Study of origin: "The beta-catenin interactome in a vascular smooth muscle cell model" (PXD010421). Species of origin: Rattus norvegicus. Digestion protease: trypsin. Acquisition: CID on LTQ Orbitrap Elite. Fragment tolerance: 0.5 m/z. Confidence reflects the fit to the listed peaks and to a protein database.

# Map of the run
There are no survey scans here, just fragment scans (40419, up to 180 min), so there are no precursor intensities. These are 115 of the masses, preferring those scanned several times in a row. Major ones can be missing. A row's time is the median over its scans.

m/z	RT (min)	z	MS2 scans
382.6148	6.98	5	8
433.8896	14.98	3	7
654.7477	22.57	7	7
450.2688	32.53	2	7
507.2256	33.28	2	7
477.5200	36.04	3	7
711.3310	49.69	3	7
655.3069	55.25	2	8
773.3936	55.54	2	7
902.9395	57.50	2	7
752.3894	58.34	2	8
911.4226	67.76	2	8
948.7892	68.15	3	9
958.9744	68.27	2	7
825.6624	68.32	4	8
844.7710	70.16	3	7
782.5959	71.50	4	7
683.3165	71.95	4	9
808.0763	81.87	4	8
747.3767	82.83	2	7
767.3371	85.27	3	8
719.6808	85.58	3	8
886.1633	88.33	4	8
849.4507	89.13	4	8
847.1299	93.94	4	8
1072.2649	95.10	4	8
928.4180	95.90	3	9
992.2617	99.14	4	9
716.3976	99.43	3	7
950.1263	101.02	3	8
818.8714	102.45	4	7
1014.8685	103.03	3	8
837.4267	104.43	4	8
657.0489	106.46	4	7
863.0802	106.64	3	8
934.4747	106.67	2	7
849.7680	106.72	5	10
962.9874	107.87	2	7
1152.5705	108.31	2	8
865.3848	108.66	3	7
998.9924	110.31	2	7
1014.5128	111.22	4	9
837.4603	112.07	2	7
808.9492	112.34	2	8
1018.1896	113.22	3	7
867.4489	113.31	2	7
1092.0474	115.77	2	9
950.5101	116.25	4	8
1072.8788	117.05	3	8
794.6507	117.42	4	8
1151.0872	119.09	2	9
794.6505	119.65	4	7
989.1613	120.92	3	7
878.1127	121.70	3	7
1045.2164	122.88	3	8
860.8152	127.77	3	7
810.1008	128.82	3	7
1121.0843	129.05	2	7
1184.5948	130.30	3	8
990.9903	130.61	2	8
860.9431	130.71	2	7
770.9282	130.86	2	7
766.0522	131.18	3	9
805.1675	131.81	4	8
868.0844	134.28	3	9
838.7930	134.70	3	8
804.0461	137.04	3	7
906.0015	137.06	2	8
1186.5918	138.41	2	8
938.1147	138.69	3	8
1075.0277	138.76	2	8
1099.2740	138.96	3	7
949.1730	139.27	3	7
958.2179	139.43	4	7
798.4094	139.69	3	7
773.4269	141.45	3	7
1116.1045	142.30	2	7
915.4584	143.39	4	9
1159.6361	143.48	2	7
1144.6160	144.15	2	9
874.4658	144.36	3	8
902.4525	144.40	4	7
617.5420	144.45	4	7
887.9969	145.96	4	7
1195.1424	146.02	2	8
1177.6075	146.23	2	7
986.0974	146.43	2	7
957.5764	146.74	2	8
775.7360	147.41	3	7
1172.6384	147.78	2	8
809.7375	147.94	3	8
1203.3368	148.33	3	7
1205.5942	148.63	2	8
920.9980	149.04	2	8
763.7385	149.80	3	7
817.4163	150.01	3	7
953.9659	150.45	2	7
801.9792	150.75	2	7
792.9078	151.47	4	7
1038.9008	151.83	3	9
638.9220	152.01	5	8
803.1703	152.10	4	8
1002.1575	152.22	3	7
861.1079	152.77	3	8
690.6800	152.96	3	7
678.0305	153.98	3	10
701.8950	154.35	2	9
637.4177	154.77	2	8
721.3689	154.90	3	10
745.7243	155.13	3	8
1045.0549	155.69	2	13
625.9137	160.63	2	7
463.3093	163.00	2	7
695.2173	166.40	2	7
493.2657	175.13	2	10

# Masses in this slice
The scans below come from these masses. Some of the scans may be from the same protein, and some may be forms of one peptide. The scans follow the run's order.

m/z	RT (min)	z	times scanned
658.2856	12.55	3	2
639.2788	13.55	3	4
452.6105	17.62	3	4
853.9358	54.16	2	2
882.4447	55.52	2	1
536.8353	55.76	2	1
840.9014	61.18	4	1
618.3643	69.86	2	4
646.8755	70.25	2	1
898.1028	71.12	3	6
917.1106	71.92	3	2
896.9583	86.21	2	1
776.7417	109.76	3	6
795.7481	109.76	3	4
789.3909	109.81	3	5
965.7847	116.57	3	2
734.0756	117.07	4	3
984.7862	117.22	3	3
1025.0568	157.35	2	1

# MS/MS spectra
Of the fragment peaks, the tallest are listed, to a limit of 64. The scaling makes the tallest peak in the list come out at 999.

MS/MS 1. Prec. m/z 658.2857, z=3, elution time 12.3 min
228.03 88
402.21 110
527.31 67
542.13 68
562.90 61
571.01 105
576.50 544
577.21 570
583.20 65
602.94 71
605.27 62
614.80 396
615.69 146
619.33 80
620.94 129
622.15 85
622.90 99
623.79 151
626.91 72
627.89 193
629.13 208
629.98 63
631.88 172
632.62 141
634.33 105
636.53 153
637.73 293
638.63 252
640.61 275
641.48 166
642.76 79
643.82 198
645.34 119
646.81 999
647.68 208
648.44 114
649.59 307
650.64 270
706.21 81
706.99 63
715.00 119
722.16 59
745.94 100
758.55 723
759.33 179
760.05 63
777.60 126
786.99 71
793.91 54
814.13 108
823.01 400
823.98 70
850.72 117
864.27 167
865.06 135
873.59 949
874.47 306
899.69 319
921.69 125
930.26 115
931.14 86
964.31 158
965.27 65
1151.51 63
Fragment ions: [(228.03, "b2"), (402.21, "y4"), (527.31, "b5-H2O"), (542.13, "y9 2+"), (620.94, "y16 3+"), (645.34, "a6"), (715.00, "y12 2+"), (758.55, "y13 2+"), (823.01, "y14 2+"), (850.72, "b15 2+"), (873.59, "y15 2+"), (899.69, "b16 2+"), (930.26, "y16 2+")]
Proposed peptides: {"LNTESQGC(cam)NHE(cam)EDAGVR": 0.35, "LNTESQGC(cam)NH(cam)EEDAGVR": 0.25, "LNTESQGC(cam)NHEED(cam)AGVR": 0.05, "LNTESQGC(cam)NHEE(cam)DAGVR": 0.05}
Localization is not certain.
Protein: Lysyl oxidase homolog 2 (Loxl2, B5DF27), if the peptide is right

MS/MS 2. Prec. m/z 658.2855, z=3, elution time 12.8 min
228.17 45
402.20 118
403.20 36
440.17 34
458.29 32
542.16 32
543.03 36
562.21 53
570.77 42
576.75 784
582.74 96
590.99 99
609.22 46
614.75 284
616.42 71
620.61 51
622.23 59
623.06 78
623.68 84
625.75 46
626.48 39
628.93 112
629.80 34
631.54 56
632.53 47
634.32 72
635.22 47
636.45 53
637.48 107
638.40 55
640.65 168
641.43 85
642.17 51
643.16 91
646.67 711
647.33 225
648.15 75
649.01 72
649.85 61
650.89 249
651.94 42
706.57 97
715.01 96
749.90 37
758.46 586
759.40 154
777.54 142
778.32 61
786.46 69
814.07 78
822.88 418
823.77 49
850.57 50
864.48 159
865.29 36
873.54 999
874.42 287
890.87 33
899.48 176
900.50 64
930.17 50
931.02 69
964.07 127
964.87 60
Fragment ions: [(228.17, "b2"), (402.20, "y4"), (403.20, "y4 13C"), (440.17, "b4-H2O"), (458.29, "b4"), (576.75, "y15-H2O 3+"), (582.74, "y15 3+"), (590.99, "b10-H2O 2+"), (622.23, "y10 2+"), (646.67, "y6"), (650.89, "y11 2+"), (715.01, "y12 2+"), (758.46, "y13 2+"), (777.54, "b13-H2O 2+"), (786.46, "b13 2+"), (822.88, "y14 2+"), (850.57, "b15 2+"), (864.48, "y15-H2O 2+"), (873.54, "y15 2+")]
Proposed peptides: {"LNTESQGC(cam)NH(cam)EEDAGVR": 0.30, "LNTESQGC(cam)NHE(cam)EDAGVR": 0.20, "LNTESQGC(cam)NHEED(cam)AGVR": 0.10, "LNTESQGC(cam)NHEE(cam)DAGVR": 0.10}
Localization is not certain.
Protein: Lysyl oxidase homolog 2 (Loxl2, B5DF27), if the peptide is right

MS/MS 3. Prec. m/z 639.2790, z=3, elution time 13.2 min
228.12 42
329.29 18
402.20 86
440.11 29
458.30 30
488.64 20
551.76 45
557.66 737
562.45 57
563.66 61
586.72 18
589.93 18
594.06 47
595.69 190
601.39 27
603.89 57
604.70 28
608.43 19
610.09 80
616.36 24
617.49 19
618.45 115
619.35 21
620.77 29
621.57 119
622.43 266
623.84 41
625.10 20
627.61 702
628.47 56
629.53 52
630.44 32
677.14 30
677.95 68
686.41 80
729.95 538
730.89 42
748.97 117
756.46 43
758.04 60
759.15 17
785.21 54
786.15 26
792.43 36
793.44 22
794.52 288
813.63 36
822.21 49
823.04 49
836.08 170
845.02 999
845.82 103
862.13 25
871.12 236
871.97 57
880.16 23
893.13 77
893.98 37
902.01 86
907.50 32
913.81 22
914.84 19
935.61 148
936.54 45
Fragment ions: [(228.12, "b2"), (402.20, "y4"), (458.30, "b4"), (622.43, "y11 2+"), (686.41, "y12 2+"), (729.95, "y13 2+"), (748.97, "b13-H2O 2+"), (794.52, "y14 2+"), (836.08, "y15-H2O 2+"), (845.02, "y15 2+"), (871.12, "b16 2+"), (902.01, "y16 2+")]
Proposed peptides: {"LNTESQGC(cam)NHEEDAGVR": 0.99}
Protein: Lysyl oxidase homolog 2 (Loxl2, B5DF27)

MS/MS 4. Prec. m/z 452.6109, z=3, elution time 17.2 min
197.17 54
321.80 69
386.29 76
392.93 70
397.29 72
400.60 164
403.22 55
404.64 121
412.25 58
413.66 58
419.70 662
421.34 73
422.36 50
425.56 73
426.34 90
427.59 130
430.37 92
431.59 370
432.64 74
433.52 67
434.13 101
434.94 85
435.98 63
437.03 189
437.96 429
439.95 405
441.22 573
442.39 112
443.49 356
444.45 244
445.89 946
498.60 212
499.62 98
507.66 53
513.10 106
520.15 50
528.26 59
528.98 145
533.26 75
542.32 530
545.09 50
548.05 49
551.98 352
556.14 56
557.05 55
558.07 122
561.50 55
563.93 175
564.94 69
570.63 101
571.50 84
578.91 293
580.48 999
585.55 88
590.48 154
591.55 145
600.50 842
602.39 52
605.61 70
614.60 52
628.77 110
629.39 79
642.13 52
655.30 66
Fragment ions: -
Proposed peptides: no confident match

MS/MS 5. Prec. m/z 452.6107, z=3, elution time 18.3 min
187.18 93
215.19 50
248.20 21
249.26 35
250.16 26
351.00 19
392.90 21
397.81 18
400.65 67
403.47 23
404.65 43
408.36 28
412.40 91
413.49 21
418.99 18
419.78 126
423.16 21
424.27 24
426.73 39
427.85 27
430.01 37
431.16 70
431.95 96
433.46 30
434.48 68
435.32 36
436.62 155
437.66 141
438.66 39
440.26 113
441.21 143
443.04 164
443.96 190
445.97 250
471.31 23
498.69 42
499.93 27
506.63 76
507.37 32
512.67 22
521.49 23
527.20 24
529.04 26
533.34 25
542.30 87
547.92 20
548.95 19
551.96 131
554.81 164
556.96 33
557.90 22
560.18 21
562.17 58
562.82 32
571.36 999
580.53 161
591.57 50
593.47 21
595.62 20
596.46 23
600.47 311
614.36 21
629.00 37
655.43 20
Fragment ions: [(187.18, "y3 2+"), (443.96, "b8 2+"), (551.96, "y10 2+"), (580.53, "y5-H2O"), (600.47, "y11 2+"), (655.43, "y6")]
Proposed peptides: {"(cam)-VPPNHVGKPLLK": 0.40}
Protein: Protein FAM98A (Fam98a, Q5FWT1), if the peptide is right

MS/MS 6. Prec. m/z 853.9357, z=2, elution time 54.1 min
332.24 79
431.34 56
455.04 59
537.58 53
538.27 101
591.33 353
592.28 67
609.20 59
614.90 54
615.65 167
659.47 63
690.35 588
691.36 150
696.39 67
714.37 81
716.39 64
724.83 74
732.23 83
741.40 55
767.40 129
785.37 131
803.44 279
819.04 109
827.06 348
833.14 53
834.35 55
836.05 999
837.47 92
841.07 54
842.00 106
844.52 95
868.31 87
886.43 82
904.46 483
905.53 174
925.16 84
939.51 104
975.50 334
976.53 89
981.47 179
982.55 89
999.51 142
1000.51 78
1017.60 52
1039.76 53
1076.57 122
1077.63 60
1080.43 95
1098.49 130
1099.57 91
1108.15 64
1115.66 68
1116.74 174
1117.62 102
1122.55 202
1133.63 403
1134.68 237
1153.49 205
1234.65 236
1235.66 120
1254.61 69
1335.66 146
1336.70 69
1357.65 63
Fragment ions: [(332.24, "y3"), (431.34, "y4"), (591.33, "y5"), (592.28, "y5 13C"), (659.47, "y13-H2O 2+"), (690.35, "y6"), (691.36, "y6 13C"), (714.37, "b7-H2O"), (724.83, "y14 2+"), (732.23, "b7"), (785.37, "b8-H2O"), (803.44, "y7"), (886.43, "b9-H2O"), (904.46, "y8"), (905.53, "y8 13C"), (975.50, "y9"), (976.53, "y9 13C"), (999.51, "b10-H2O"), (1017.60, "b10"), (1076.57, "y10"), (1077.63, "y10 13C"), (1098.49, "b11-H2O"), (1099.57, "b11-H2O 13C"), (1115.66, "y11-H2O"), (1133.63, "y11"), (1134.68, "y11 13C"), (1234.65, "y12"), (1235.66, "y12 13C"), (1335.66, "y13"), (1336.70, "y13 13C"), (1357.65, "b13-H2O")]
Proposed peptides: {"EELTTGTATIVC(cam)VANK": 0.99}

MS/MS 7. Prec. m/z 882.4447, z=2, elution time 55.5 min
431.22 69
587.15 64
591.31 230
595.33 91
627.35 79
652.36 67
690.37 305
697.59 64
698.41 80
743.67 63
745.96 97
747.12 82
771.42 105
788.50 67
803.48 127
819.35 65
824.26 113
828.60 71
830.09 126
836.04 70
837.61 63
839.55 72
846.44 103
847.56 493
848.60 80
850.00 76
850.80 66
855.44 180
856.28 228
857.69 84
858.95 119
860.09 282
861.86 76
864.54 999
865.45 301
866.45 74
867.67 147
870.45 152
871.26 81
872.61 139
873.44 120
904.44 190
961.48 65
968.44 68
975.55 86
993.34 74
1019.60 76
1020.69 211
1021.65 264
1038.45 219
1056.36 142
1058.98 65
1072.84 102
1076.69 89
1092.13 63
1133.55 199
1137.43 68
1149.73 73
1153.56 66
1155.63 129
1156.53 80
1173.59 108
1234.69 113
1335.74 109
Relative to scan 6, the neutral mass is about 57.02 Da heavier. The peaks in common include that scan's y6, y7, y8, y9, y10, y11, y12 and y13.
Fragment ions: [(431.22, "y4"), (591.31, "y5"), (690.37, "y6"), (771.42, "b7-H2O"), (803.48, "y7"), (904.44, "y8"), (961.48, "b9"), (975.55, "y9"), (1076.69, "y10"), (1133.55, "y11"), (1155.63, "b11-H2O"), (1156.53, "b11-H2O 13C"), (1173.59, "b11"), (1234.69, "y12"), (1335.74, "y13")]
Proposed peptides: {"(cam)-EELTTGTATIVC(cam)VANK": 0.55, "EE(cam)LTTGTATIVC(cam)VANK": 0.10, "E(cam)ELTTGTATIVC(cam)VANK": 0.10}
Localization is not certain.

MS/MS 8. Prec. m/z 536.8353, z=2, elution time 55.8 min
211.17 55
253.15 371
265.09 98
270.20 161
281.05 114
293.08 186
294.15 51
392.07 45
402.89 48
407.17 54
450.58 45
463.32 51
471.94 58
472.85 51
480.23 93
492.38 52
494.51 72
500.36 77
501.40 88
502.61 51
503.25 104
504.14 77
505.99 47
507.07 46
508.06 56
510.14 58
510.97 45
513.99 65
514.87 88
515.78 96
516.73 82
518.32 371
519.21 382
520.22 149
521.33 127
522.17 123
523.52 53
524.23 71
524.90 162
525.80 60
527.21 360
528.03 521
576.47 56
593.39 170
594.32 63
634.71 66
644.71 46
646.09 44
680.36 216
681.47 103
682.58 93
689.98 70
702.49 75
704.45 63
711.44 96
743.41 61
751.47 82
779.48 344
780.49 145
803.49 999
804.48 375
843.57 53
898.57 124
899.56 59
Fragment ions: [(253.15, "b2-NH3"), (270.20, "b2"), (480.23, "y4"), (528.03, "p-H2O 2+"), (593.39, "y5 or b5"), (680.36, "b6"), (681.47, "b6 13C"), (751.47, "b7"), (803.49, "y7"), (804.48, "y7 13C"), (898.57, "b8"), (899.56, "b8 13C")]
Proposed peptides: {"IRPILSAFR": 0.99}
Protein: Lysyl oxidase homolog 2 (Loxl2, B5DF27)

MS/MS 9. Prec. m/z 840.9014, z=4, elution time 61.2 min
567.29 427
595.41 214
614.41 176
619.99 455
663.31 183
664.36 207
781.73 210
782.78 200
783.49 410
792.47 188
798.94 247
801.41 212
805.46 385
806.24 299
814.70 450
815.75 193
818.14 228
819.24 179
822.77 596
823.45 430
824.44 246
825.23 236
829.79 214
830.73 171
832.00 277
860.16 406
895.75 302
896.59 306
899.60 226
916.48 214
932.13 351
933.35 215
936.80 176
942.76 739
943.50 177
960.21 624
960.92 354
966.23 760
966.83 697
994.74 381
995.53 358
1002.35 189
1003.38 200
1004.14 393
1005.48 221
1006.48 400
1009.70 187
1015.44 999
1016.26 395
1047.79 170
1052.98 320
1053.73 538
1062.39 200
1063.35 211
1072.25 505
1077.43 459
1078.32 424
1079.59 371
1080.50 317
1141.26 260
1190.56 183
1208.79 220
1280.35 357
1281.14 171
Fragment ions: [(567.29, "b5"), (619.99, "b11 2+"), (664.36, "y6"), (781.73, "b14 2+"), (783.49, "b7"), (801.41, "y7"), (822.77, "y21 3+"), (916.48, "y8"), (960.92, "b17 2+"), (966.83, "b25 3+"), (1004.14, "b18 2+"), (1077.43, "b19 2+"), (1079.59, "y9"), (1080.50, "y9 13C"), (1190.56, "y10-NH3")]
Proposed peptides: {"VVRPDSELGERPPEDNQ(deam)SFQYDHEAFLGK": 0.40, "VVRPDSELGERPPEDNQSFQ(deam)YDHEAFLGK": 0.25, "VVRPDSELGERPPEDN(deam)QSFQYDHEAFLGK": 0.15, "VVRPDSELGERPPEDNQSFQYDHEAFLGK via the M+1 peak": 0.10}
Protein: Reticulocalbin-1 (Rcn1, D3ZUB0)

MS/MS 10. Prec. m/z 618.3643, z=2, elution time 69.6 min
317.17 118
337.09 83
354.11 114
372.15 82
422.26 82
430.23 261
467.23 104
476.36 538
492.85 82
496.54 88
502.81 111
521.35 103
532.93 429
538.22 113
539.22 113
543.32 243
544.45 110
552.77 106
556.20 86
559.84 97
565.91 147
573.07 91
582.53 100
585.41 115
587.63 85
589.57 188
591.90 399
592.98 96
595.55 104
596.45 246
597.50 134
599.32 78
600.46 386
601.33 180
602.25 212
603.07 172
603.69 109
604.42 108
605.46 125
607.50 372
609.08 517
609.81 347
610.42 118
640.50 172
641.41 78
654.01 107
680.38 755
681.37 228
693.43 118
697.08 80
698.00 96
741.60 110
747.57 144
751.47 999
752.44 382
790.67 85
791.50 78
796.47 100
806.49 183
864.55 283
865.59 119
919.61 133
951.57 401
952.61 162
Fragment ions: [(317.17, "y3"), (354.11, "b4-H2O"), (372.15, "b4"), (430.23, "y4"), (467.23, "b5-H2O"), (476.36, "y9 2+"), (532.93, "y10 2+"), (543.32, "y5"), (544.45, "y5 13C"), (609.08, "p-H2O 2+"), (680.38, "y6"), (681.37, "y6 13C"), (693.43, "b7"), (751.47, "y7"), (752.44, "y7 13C"), (806.49, "b8"), (864.55, "y8"), (865.59, "y8 13C"), (919.61, "b9"), (951.57, "y9"), (952.61, "y9 13C")]
Proposed peptides: {"GNISIAHLLAAR": 0.99}
Protein: Protein FAM98A (Fam98a, Q5FWT1)

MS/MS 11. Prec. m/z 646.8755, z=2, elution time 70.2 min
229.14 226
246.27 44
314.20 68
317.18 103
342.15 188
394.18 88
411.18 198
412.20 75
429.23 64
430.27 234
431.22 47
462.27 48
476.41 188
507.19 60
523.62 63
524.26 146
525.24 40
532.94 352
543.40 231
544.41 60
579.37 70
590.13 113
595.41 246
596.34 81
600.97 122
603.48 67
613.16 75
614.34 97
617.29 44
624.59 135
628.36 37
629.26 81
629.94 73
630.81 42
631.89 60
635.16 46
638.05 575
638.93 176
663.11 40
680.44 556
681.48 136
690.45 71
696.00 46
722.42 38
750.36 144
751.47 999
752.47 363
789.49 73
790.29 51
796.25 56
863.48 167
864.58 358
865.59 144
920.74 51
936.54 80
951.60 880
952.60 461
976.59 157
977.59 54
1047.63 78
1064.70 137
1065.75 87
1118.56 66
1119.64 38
Against scan 10, this peptide measures about 57.02 Da heavier. Recurring here: scan 10's y4, y5, y6, y7, y8, y9, y9 2+ and y10 2+. Shifted by that mass: scan 10's b4 to 429.23, b7 to 750.36, b8 to 863.48, b9 to 976.59.
Fragment ions: [(229.14, "b2"), (246.27, "y2"), (314.20, "a3"), (317.18, "y3"), (342.15, "b3"), (411.18, "b4-H2O"), (429.23, "b4"), (430.27, "y4"), (431.22, "y4 13C"), (476.41, "y9 2+"), (524.26, "b5-H2O"), (532.94, "y10 2+"), (543.40, "y5"), (544.41, "y5 13C"), (590.13, "y11 2+"), (595.41, "b6-H2O"), (638.05, "p-H2O 2+"), (680.44, "y6"), (681.48, "y6 13C"), (722.42, "a7"), (750.36, "b7"), (751.47, "y7"), (752.47, "y7 13C"), (863.48, "b8"), (864.58, "y8"), (865.59, "y8 13C"), (951.60, "y9"), (952.60, "y9 13C"), (976.59, "b9"), (977.59, "b9 13C"), (1064.70, "y10"), (1065.75, "y10 13C"), (1118.56, "b11"), (1119.64, "b11 13C")]
Proposed peptides: {"(cam)-GNISIAHLLAAR": 0.75}
Protein: Protein FAM98A (Fam98a, Q5FWT1), if the peptide is right

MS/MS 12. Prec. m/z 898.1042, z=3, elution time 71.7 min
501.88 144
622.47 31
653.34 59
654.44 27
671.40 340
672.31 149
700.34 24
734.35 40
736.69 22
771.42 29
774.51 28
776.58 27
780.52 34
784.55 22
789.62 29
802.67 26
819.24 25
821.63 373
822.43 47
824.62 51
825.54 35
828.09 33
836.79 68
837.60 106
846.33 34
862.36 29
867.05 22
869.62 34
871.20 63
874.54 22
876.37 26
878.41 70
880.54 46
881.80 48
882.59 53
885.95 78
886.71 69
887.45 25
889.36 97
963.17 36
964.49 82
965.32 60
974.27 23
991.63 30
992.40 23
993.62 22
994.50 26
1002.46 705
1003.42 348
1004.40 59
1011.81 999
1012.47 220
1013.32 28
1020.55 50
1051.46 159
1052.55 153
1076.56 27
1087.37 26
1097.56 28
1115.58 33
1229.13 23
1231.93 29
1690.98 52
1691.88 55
Fragment ions: [(501.88, "y9 2+"), (653.34, "b6-H2O"), (654.44, "b6-H2O 13C"), (671.40, "b6"), (672.31, "b6 13C"), (789.62, "b16 2+"), (821.63, "y16 2+"), (887.45, "y8-H2O"), (963.17, "y19 2+"), (1002.46, "y9"), (1003.42, "y9 13C"), (1011.81, "y20 2+"), (1051.46, "b10"), (1097.56, "y10-H2O"), (1115.58, "y10"), (1690.98, "b17"), (1691.88, "b17 13C")]
Proposed peptides: {"LLDSLEPPGEPGPSTSIPENDTVDGR": 0.90}
Protein: RCG52996, isoform CRA_a (Tfg, Q6AYR1)

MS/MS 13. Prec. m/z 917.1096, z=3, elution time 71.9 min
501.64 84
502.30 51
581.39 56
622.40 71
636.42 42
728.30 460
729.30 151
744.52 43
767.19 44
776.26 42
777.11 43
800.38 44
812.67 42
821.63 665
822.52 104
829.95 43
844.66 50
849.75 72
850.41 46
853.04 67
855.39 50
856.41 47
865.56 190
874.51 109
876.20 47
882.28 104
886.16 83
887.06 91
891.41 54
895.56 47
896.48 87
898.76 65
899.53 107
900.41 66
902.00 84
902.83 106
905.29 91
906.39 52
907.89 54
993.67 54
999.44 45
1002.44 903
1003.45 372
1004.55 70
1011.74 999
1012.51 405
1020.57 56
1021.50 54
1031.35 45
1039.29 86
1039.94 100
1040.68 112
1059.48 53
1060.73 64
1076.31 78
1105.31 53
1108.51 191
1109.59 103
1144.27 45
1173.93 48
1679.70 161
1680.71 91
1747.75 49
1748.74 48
Fragment ions: [(501.64, "y9 2+"), (581.39, "b5-H2O"), (728.30, "b6"), (729.30, "b6 13C"), (744.52, "y14 2+"), (776.26, "y7"), (821.63, "y16 2+"), (865.56, "b17-H2O 2+"), (874.51, "b17 2+"), (886.16, "y17 2+"), (905.29, "y8"), (906.39, "y8 13C"), (1002.44, "y9"), (1003.45, "y9 13C"), (1011.74, "y20 2+"), (1108.51, "b10"), (1109.59, "b10 13C"), (1747.75, "b17"), (1748.74, "b17 13C")]
Proposed peptides: {"(cam)-LLDSLEPPGEPGPSTSIPENDTVDGR": 0.35}
Protein: RCG52996, isoform CRA_a (Tfg, Q6AYR1), if the peptide is right

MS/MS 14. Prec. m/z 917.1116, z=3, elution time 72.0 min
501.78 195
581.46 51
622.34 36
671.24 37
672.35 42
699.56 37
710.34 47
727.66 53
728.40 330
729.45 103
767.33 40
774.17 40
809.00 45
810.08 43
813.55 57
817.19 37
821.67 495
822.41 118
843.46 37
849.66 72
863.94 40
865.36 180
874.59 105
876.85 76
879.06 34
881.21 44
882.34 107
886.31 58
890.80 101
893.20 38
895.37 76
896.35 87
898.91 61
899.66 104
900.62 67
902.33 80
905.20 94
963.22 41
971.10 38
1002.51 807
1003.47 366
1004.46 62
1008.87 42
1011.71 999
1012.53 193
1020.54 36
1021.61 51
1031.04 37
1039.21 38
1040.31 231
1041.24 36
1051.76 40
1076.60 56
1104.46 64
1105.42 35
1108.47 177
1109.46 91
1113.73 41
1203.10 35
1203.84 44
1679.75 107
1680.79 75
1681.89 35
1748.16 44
Fragment ions: [(501.78, "y9 2+"), (710.34, "b6-H2O"), (728.40, "b6"), (729.45, "b6 13C"), (809.00, "b16-H2O 2+"), (821.67, "y16 2+"), (865.36, "b17-H2O 2+"), (874.59, "b17 2+"), (905.20, "y8"), (963.22, "y19 2+"), (1002.51, "y9"), (1003.47, "y9 13C"), (1011.71, "y20 2+"), (1108.47, "b10"), (1109.46, "b10 13C")]
Proposed peptides: {"(cam)-LLDSLEPPGEPGPSTSIPENDTVDGR": 0.35}
Protein: RCG52996, isoform CRA_a (Tfg, Q6AYR1), if the peptide is right

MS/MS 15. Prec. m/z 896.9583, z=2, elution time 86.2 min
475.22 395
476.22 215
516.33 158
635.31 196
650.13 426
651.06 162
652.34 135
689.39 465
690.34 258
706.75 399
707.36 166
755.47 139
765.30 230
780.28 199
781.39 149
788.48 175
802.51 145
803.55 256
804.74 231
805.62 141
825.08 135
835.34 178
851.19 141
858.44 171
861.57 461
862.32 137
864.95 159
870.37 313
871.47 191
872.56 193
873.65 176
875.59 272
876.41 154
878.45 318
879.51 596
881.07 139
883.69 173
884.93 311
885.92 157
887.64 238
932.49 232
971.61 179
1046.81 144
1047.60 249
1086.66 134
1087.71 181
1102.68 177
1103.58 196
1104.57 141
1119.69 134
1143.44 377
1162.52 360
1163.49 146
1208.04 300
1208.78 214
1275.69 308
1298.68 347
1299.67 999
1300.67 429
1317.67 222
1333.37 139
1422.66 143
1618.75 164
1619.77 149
Fragment ions: [(516.33, "y4"), (755.47, "y14 2+"), (788.48, "y7"), (858.44, "y8-NH3"), (861.57, "b8"), (875.59, "y8"), (876.41, "y8 13C"), (932.49, "y9"), (1047.60, "y10"), (1102.68, "b11-NH3"), (1119.69, "b11"), (1162.52, "y11"), (1163.49, "y11 13C"), (1275.69, "y12"), (1422.66, "y13"), (1618.75, "b16"), (1619.77, "b16 13C")]
Proposed peptides: {"IAVSFLDDGSNSADLIR": 0.99}
Protein: RNA-binding protein 45 (Rbm45, Q8CFD1)

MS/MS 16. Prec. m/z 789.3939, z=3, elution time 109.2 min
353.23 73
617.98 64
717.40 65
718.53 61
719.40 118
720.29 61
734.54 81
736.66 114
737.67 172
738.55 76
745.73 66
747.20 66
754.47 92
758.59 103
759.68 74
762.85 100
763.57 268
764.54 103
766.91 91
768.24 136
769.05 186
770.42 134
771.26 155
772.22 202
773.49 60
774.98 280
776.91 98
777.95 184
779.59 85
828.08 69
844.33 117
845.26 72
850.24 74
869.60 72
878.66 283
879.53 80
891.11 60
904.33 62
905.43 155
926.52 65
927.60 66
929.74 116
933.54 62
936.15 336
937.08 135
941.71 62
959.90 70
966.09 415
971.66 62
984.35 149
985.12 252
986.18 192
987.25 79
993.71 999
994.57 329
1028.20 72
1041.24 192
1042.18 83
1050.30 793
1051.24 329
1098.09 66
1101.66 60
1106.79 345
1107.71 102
Fragment ions: -
Proposed peptides: no confident match

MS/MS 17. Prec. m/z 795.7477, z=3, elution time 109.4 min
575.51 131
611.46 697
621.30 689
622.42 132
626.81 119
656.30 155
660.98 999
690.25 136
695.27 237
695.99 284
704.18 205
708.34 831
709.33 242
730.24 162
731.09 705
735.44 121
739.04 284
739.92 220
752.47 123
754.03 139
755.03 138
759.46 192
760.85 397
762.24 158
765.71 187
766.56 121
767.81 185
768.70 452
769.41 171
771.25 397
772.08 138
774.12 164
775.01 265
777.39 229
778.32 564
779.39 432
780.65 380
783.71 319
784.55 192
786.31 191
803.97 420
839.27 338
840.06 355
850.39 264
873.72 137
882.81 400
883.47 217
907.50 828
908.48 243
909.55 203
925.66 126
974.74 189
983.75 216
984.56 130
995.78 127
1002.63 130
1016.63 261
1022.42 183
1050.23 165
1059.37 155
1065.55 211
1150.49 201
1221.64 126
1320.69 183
Fragment ions: [(611.46, "b12 2+"), (621.30, "y5"), (622.42, "y5 13C"), (660.98, "b13 2+"), (708.34, "y6"), (709.33, "y6 13C"), (731.09, "b15-H2O 2+"), (739.04, "y15 2+"), (768.70, "b16 2+"), (778.32, "b8-H2O"), (779.39, "y7"), (803.97, "b17 2+"), (839.27, "b18 2+"), (850.39, "y8"), (882.81, "b19 2+"), (907.50, "y9"), (908.48, "y9 13C"), (974.74, "y20 2+"), (1065.55, "y11"), (1221.64, "b12"), (1320.69, "b13")]
Proposed peptides: {"(cam)-GPLLDDGALLQAVSAGAASPEFTK": 0.30, "GPLLD(cam)DGALLQAVSAGAASPEFTK": 0.20, "GPLLDD(cam)GALLQAVSAGAASPEFTK": 0.20}
Localization is not certain.
Protein: Protein FAM98A (Fam98a, Q5FWT1), if the peptide is right

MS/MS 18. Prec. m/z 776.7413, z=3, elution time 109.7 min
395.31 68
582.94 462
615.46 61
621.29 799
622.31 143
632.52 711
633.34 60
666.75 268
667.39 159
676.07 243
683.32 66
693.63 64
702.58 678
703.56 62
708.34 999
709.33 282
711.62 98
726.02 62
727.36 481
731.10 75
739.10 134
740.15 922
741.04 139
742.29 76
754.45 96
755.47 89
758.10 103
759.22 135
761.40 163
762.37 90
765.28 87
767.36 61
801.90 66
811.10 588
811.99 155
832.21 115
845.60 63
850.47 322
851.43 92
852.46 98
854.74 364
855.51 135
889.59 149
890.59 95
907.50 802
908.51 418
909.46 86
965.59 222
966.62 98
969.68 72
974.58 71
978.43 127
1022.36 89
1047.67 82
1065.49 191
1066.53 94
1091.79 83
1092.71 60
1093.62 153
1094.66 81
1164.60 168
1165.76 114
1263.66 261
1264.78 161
Fragment ions: [(395.31, "y3"), (582.94, "y12 2+ or b12 2+"), (621.29, "y5"), (622.31, "y5 13C"), (632.52, "b13 2+"), (676.07, "b14 2+"), (702.58, "b15-H2O 2+"), (708.34, "y6"), (709.33, "y6 13C"), (711.62, "b15 2+"), (731.10, "b16-H2O 2+"), (739.10, "y15 2+"), (740.15, "b16 2+"), (761.40, "y7-H2O"), (801.90, "b18-H2O 2+"), (811.10, "b18 2+"), (845.60, "b19-H2O 2+"), (850.47, "y8"), (851.43, "y8 13C"), (852.46, "b9"), (854.74, "b19 2+"), (907.50, "y9"), (908.51, "y9 13C"), (965.59, "b10 or y20-H2O 2+"), (974.58, "y20 2+"), (978.43, "y10"), (1065.49, "y11"), (1066.53, "y11 13C"), (1091.79, "b23 2+"), (1093.62, "b11"), (1094.66, "b11 13C"), (1164.60, "y12 or b12"), (1263.66, "b13"), (1264.78, "b13 13C")]
Proposed peptides: {"GPLLDDGALLQAVSAGAASPEFTK": 0.99}
Protein: Protein FAM98A (Fam98a, Q5FWT1)

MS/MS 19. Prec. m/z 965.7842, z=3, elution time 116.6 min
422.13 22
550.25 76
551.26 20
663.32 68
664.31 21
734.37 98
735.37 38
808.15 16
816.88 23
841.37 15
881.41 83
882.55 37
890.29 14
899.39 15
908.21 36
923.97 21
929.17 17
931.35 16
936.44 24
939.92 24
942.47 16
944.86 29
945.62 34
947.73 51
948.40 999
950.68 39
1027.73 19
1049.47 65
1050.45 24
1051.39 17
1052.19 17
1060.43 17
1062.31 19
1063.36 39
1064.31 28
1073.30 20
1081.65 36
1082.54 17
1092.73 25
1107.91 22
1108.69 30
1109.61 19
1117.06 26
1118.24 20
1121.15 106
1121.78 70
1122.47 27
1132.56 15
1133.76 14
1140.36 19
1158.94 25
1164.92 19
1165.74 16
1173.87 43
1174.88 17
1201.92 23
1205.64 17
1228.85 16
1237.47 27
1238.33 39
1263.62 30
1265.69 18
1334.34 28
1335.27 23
Fragment ions: [(422.13, "y3"), (550.25, "y4"), (551.26, "y4 13C"), (663.32, "y5"), (664.31, "y5 13C"), (734.37, "y6"), (735.37, "y6 13C"), (816.88, "y14 2+"), (881.41, "y7"), (882.55, "y7 13C"), (923.97, "y16 2+"), (936.44, "b8"), (1049.47, "b9"), (1050.45, "b9 13C"), (1117.06, "b20 2+"), (1263.62, "b11")]
Proposed peptides: {"YKDEDGDLITIFDSSDLSFAIQC(cam)SR": 0.90}
Protein: RCG52996, isoform CRA_a (Tfg, Q6AYR1)

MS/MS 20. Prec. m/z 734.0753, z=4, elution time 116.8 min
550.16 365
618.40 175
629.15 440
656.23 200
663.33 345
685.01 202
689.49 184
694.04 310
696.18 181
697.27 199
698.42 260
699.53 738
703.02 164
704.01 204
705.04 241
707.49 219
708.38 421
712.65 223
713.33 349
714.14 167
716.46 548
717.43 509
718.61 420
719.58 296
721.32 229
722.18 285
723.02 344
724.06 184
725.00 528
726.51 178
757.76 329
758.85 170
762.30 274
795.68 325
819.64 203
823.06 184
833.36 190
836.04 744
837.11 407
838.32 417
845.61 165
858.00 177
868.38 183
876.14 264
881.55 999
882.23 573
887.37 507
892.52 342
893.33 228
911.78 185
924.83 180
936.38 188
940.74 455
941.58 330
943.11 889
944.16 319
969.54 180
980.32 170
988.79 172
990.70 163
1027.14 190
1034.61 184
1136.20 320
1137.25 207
Fragment ions: [(550.16, "y4"), (663.33, "y5"), (708.38, "b6"), (762.30, "y13 2+"), (836.04, "y14 2+"), (881.55, "y7"), (892.52, "y15 2+"), (936.38, "b8"), (943.11, "y16 2+"), (1027.14, "b18 2+"), (1136.20, "b20 2+")]
Proposed peptides: {"YKDEDGDLITIFDSSDLSFAIQC(cam)SR with a calcium ion in place of two protons (+37.947 Da); the site is not settled": 0.40}
Protein: RCG52996, isoform CRA_a (Tfg, Q6AYR1), if the peptide is right

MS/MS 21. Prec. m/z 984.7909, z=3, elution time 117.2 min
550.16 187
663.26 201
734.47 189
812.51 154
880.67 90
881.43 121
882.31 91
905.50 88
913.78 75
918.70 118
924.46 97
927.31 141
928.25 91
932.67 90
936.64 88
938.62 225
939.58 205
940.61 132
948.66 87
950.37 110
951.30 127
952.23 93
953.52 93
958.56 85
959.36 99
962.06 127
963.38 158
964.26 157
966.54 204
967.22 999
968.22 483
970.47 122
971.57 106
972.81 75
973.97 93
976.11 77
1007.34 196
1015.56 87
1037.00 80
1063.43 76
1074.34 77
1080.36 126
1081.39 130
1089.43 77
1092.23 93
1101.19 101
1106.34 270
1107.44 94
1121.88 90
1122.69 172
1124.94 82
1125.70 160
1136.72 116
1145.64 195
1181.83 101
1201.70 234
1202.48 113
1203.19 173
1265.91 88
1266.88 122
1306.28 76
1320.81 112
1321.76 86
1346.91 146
Fragment ions: -
Proposed peptides: no peptide assigned

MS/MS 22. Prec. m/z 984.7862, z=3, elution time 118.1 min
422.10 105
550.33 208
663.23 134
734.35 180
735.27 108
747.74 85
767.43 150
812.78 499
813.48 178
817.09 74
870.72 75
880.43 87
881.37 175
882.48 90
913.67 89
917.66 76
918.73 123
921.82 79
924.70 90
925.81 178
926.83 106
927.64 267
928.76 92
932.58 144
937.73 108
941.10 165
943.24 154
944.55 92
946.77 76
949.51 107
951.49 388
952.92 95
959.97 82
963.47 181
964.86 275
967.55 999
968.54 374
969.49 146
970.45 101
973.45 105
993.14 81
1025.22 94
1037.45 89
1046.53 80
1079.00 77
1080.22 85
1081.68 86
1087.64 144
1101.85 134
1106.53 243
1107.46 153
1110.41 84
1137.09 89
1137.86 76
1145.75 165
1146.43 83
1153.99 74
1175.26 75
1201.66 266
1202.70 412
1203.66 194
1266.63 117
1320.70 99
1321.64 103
Fragment ions: [(422.10, "y3"), (550.33, "y4"), (663.23, "y5"), (734.35, "y6 or b12 2+"), (817.09, "y14 2+"), (880.43, "b7"), (881.37, "y7"), (882.48, "y7 13C"), (927.64, "b16-H2O 2+"), (951.49, "y8-NH3"), (993.14, "b17 2+"), (1037.45, "y18 2+"), (1081.68, "y9"), (1106.53, "b9"), (1107.46, "b9 13C"), (1110.41, "b19 2+"), (1145.75, "b20 2+"), (1320.70, "b11"), (1321.64, "b11 13C")]
Proposed peptides: {"(cam)-YKDEDGDLITIFDSSDLSFAIQC(cam)SR": 0.25}
Protein: RCG52996, isoform CRA_a (Tfg, Q6AYR1), if the peptide is right

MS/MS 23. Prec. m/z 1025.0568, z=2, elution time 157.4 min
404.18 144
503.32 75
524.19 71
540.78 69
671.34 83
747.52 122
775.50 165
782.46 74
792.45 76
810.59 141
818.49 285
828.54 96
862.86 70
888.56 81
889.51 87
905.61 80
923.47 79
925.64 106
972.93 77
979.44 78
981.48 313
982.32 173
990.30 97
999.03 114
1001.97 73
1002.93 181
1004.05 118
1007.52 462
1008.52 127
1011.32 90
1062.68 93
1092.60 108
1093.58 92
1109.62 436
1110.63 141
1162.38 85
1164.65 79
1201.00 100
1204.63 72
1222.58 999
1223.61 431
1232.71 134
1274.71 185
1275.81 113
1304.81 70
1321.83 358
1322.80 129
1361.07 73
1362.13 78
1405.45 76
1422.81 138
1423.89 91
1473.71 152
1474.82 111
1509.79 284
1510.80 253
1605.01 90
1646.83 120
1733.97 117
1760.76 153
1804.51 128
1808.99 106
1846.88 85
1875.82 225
Fragment ions: [(671.34, "b5"), (775.50, "y7"), (888.56, "y8"), (1164.65, "y10"), (1274.71, "b10"), (1275.81, "b10 13C"), (1473.71, "b12-NH3 or y13-H2O"), (1605.01, "y14")]
Proposed peptides: {"(cam)-NC(cam)LLLLTYLISELEAAR": 0.30, "TSSRSHAVLQVTVHQRSR": 0.25}
The evidence is split between these peptides.
Protein: Protein FAM98A (Fam98a, Q5FWT1), if the peptide is right

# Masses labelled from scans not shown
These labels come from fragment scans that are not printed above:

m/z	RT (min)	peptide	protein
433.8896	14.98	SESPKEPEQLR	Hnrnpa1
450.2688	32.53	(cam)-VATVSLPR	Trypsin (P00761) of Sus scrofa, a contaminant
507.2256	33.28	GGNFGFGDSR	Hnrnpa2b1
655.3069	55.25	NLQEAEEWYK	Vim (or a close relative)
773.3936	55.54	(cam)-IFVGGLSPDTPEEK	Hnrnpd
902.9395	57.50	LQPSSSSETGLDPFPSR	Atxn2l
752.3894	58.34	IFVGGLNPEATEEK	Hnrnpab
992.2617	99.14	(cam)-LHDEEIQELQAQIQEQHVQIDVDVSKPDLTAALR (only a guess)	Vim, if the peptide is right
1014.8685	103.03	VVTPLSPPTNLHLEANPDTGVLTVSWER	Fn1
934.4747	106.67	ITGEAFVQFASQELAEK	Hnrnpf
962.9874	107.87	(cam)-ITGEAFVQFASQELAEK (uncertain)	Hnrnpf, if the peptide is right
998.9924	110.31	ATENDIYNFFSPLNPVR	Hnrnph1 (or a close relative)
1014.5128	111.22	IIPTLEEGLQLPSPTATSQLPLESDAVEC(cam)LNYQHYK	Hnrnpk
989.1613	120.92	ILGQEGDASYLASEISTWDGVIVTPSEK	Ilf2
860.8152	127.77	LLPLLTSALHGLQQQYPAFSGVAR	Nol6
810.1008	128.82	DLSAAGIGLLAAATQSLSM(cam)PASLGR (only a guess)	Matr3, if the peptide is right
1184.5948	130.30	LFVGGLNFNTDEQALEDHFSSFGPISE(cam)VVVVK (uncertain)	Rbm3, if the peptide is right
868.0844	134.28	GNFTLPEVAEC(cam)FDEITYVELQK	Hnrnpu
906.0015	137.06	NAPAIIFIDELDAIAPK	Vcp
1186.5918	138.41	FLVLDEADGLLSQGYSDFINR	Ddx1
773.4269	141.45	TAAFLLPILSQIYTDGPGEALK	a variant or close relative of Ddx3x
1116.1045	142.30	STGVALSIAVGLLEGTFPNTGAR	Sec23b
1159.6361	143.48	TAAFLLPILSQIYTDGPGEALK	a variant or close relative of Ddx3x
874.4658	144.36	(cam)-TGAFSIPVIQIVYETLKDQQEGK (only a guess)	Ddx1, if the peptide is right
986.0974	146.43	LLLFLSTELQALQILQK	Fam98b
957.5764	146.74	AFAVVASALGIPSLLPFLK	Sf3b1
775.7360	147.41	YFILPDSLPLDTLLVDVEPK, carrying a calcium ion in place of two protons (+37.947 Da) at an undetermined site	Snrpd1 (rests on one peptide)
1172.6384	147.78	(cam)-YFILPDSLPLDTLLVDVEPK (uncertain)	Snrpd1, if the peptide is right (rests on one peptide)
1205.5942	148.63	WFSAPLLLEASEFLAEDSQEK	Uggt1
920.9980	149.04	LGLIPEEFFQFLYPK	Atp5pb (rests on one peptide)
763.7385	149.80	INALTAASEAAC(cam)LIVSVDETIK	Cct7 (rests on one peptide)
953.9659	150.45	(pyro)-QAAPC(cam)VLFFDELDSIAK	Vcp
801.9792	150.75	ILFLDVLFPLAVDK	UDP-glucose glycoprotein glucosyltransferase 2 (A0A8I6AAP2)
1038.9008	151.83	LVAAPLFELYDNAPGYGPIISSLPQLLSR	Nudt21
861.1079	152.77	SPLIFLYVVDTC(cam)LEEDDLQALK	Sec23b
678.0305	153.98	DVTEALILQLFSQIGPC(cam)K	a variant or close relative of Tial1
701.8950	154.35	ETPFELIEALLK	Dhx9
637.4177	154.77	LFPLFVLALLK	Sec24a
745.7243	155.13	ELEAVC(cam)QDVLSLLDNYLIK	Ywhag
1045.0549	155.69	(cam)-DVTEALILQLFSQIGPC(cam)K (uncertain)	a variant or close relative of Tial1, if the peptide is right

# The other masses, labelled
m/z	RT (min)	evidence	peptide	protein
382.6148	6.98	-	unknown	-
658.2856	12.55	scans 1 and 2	LNTESQGC(cam)NHE(cam)EDAGVR (only a guess)	Loxl2, if the peptide is right
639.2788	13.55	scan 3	LNTESQGC(cam)NHEEDAGVR	Loxl2
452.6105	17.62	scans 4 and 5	(cam)-VPPNHVGKPLLK (only a guess)	Fam98a, if the peptide is right
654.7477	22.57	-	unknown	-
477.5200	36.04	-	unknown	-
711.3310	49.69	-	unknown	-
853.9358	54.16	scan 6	EELTTGTATIVC(cam)VANK	-
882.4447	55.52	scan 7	(cam)-EELTTGTATIVC(cam)VANK (uncertain)	-
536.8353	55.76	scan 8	IRPILSAFR	Loxl2
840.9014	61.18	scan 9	VVRPDSELGERPPEDNQ(deam)SFQYDHEAFLGK (modification uncertain)	Rcn1
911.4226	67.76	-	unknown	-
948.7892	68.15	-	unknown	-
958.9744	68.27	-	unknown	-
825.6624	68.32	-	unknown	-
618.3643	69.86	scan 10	GNISIAHLLAAR	Fam98a
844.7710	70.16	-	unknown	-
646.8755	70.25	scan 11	(cam)-GNISIAHLLAAR (uncertain)	Fam98a, if the peptide is right
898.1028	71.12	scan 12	LLDSLEPPGEPGPSTSIPENDTVDGR	Tfg
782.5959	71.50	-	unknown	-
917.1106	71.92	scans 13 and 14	(cam)-LLDSLEPPGEPGPSTSIPENDTVDGR (only a guess)	Tfg, if the peptide is right
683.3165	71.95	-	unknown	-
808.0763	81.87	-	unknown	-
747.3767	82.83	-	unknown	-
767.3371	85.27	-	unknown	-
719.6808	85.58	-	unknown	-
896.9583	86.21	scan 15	IAVSFLDDGSNSADLIR	Rbm45
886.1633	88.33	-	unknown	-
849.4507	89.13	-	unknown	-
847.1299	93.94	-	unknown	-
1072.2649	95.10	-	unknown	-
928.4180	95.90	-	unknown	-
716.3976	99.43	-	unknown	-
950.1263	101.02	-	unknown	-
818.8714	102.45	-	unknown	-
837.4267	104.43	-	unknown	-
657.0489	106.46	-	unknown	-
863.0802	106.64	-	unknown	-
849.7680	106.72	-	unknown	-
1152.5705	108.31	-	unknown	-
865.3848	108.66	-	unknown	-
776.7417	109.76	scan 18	GPLLDDGALLQAVSAGAASPEFTK	Fam98a
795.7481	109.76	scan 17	(cam)-GPLLDDGALLQAVSAGAASPEFTK (only a guess)	Fam98a, if the peptide is right
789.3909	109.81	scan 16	unknown	-
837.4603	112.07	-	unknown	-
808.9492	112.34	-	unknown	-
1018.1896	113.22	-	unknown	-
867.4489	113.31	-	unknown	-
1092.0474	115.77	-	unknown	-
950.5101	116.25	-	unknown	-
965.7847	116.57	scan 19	YKDEDGDLITIFDSSDLSFAIQC(cam)SR	Tfg
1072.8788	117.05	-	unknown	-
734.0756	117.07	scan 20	YKDEDGDLITIFDSSDLSFAIQC(cam)SR and a calcium ion in place of two protons (+37.947 Da), position not fixed by the fragments (only a guess)	Tfg, if the peptide is right
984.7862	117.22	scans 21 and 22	(cam)-YKDEDGDLITIFDSSDLSFAIQC(cam)SR (only a guess)	Tfg, if the peptide is right
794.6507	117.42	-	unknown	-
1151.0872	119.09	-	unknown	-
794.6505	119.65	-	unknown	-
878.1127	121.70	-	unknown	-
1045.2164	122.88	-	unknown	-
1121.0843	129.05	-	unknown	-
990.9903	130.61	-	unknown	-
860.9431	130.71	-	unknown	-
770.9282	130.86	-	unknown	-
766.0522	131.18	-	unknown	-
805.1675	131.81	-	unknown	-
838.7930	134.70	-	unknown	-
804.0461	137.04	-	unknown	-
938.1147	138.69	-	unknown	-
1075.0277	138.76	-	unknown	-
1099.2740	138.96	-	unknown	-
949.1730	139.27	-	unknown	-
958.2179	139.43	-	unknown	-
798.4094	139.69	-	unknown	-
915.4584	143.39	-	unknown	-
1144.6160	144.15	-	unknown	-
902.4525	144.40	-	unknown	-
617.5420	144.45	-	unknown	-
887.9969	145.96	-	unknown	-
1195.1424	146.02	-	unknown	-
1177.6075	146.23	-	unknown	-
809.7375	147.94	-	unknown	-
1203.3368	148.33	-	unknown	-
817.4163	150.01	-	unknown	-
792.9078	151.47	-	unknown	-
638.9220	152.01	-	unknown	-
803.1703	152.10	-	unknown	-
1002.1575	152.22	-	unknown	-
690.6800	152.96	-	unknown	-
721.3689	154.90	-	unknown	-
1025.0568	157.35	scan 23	(cam)-NC(cam)LLLLTYLISELEAAR (only a guess)	Fam98a, if the peptide is right
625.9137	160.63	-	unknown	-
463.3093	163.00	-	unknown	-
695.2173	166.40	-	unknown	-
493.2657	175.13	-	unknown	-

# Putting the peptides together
- Scans 3 and 8: 2 peptides of Lysyl oxidase homolog 2 (Loxl2, B5DF27). These scans cover residues 191-199 and 410-426 of its 776 residues. Scans 1 and 2 may belong here too.
- Scans 10 and 18: 2 peptides of Protein FAM98A (Fam98a, Q5FWT1). These scans cover residues 21-44 and 261-272 of its 515 residues. Scans 5, 11, 17 and 23 may belong here too.
- Scans 12 and 19: 2 peptides of RCG52996, isoform CRA_a (Tfg, Q6AYR1). These scans cover residues 58-82 and 119-144 of its 398 residues. Scans 13, 14, 20 and 22 may belong here too.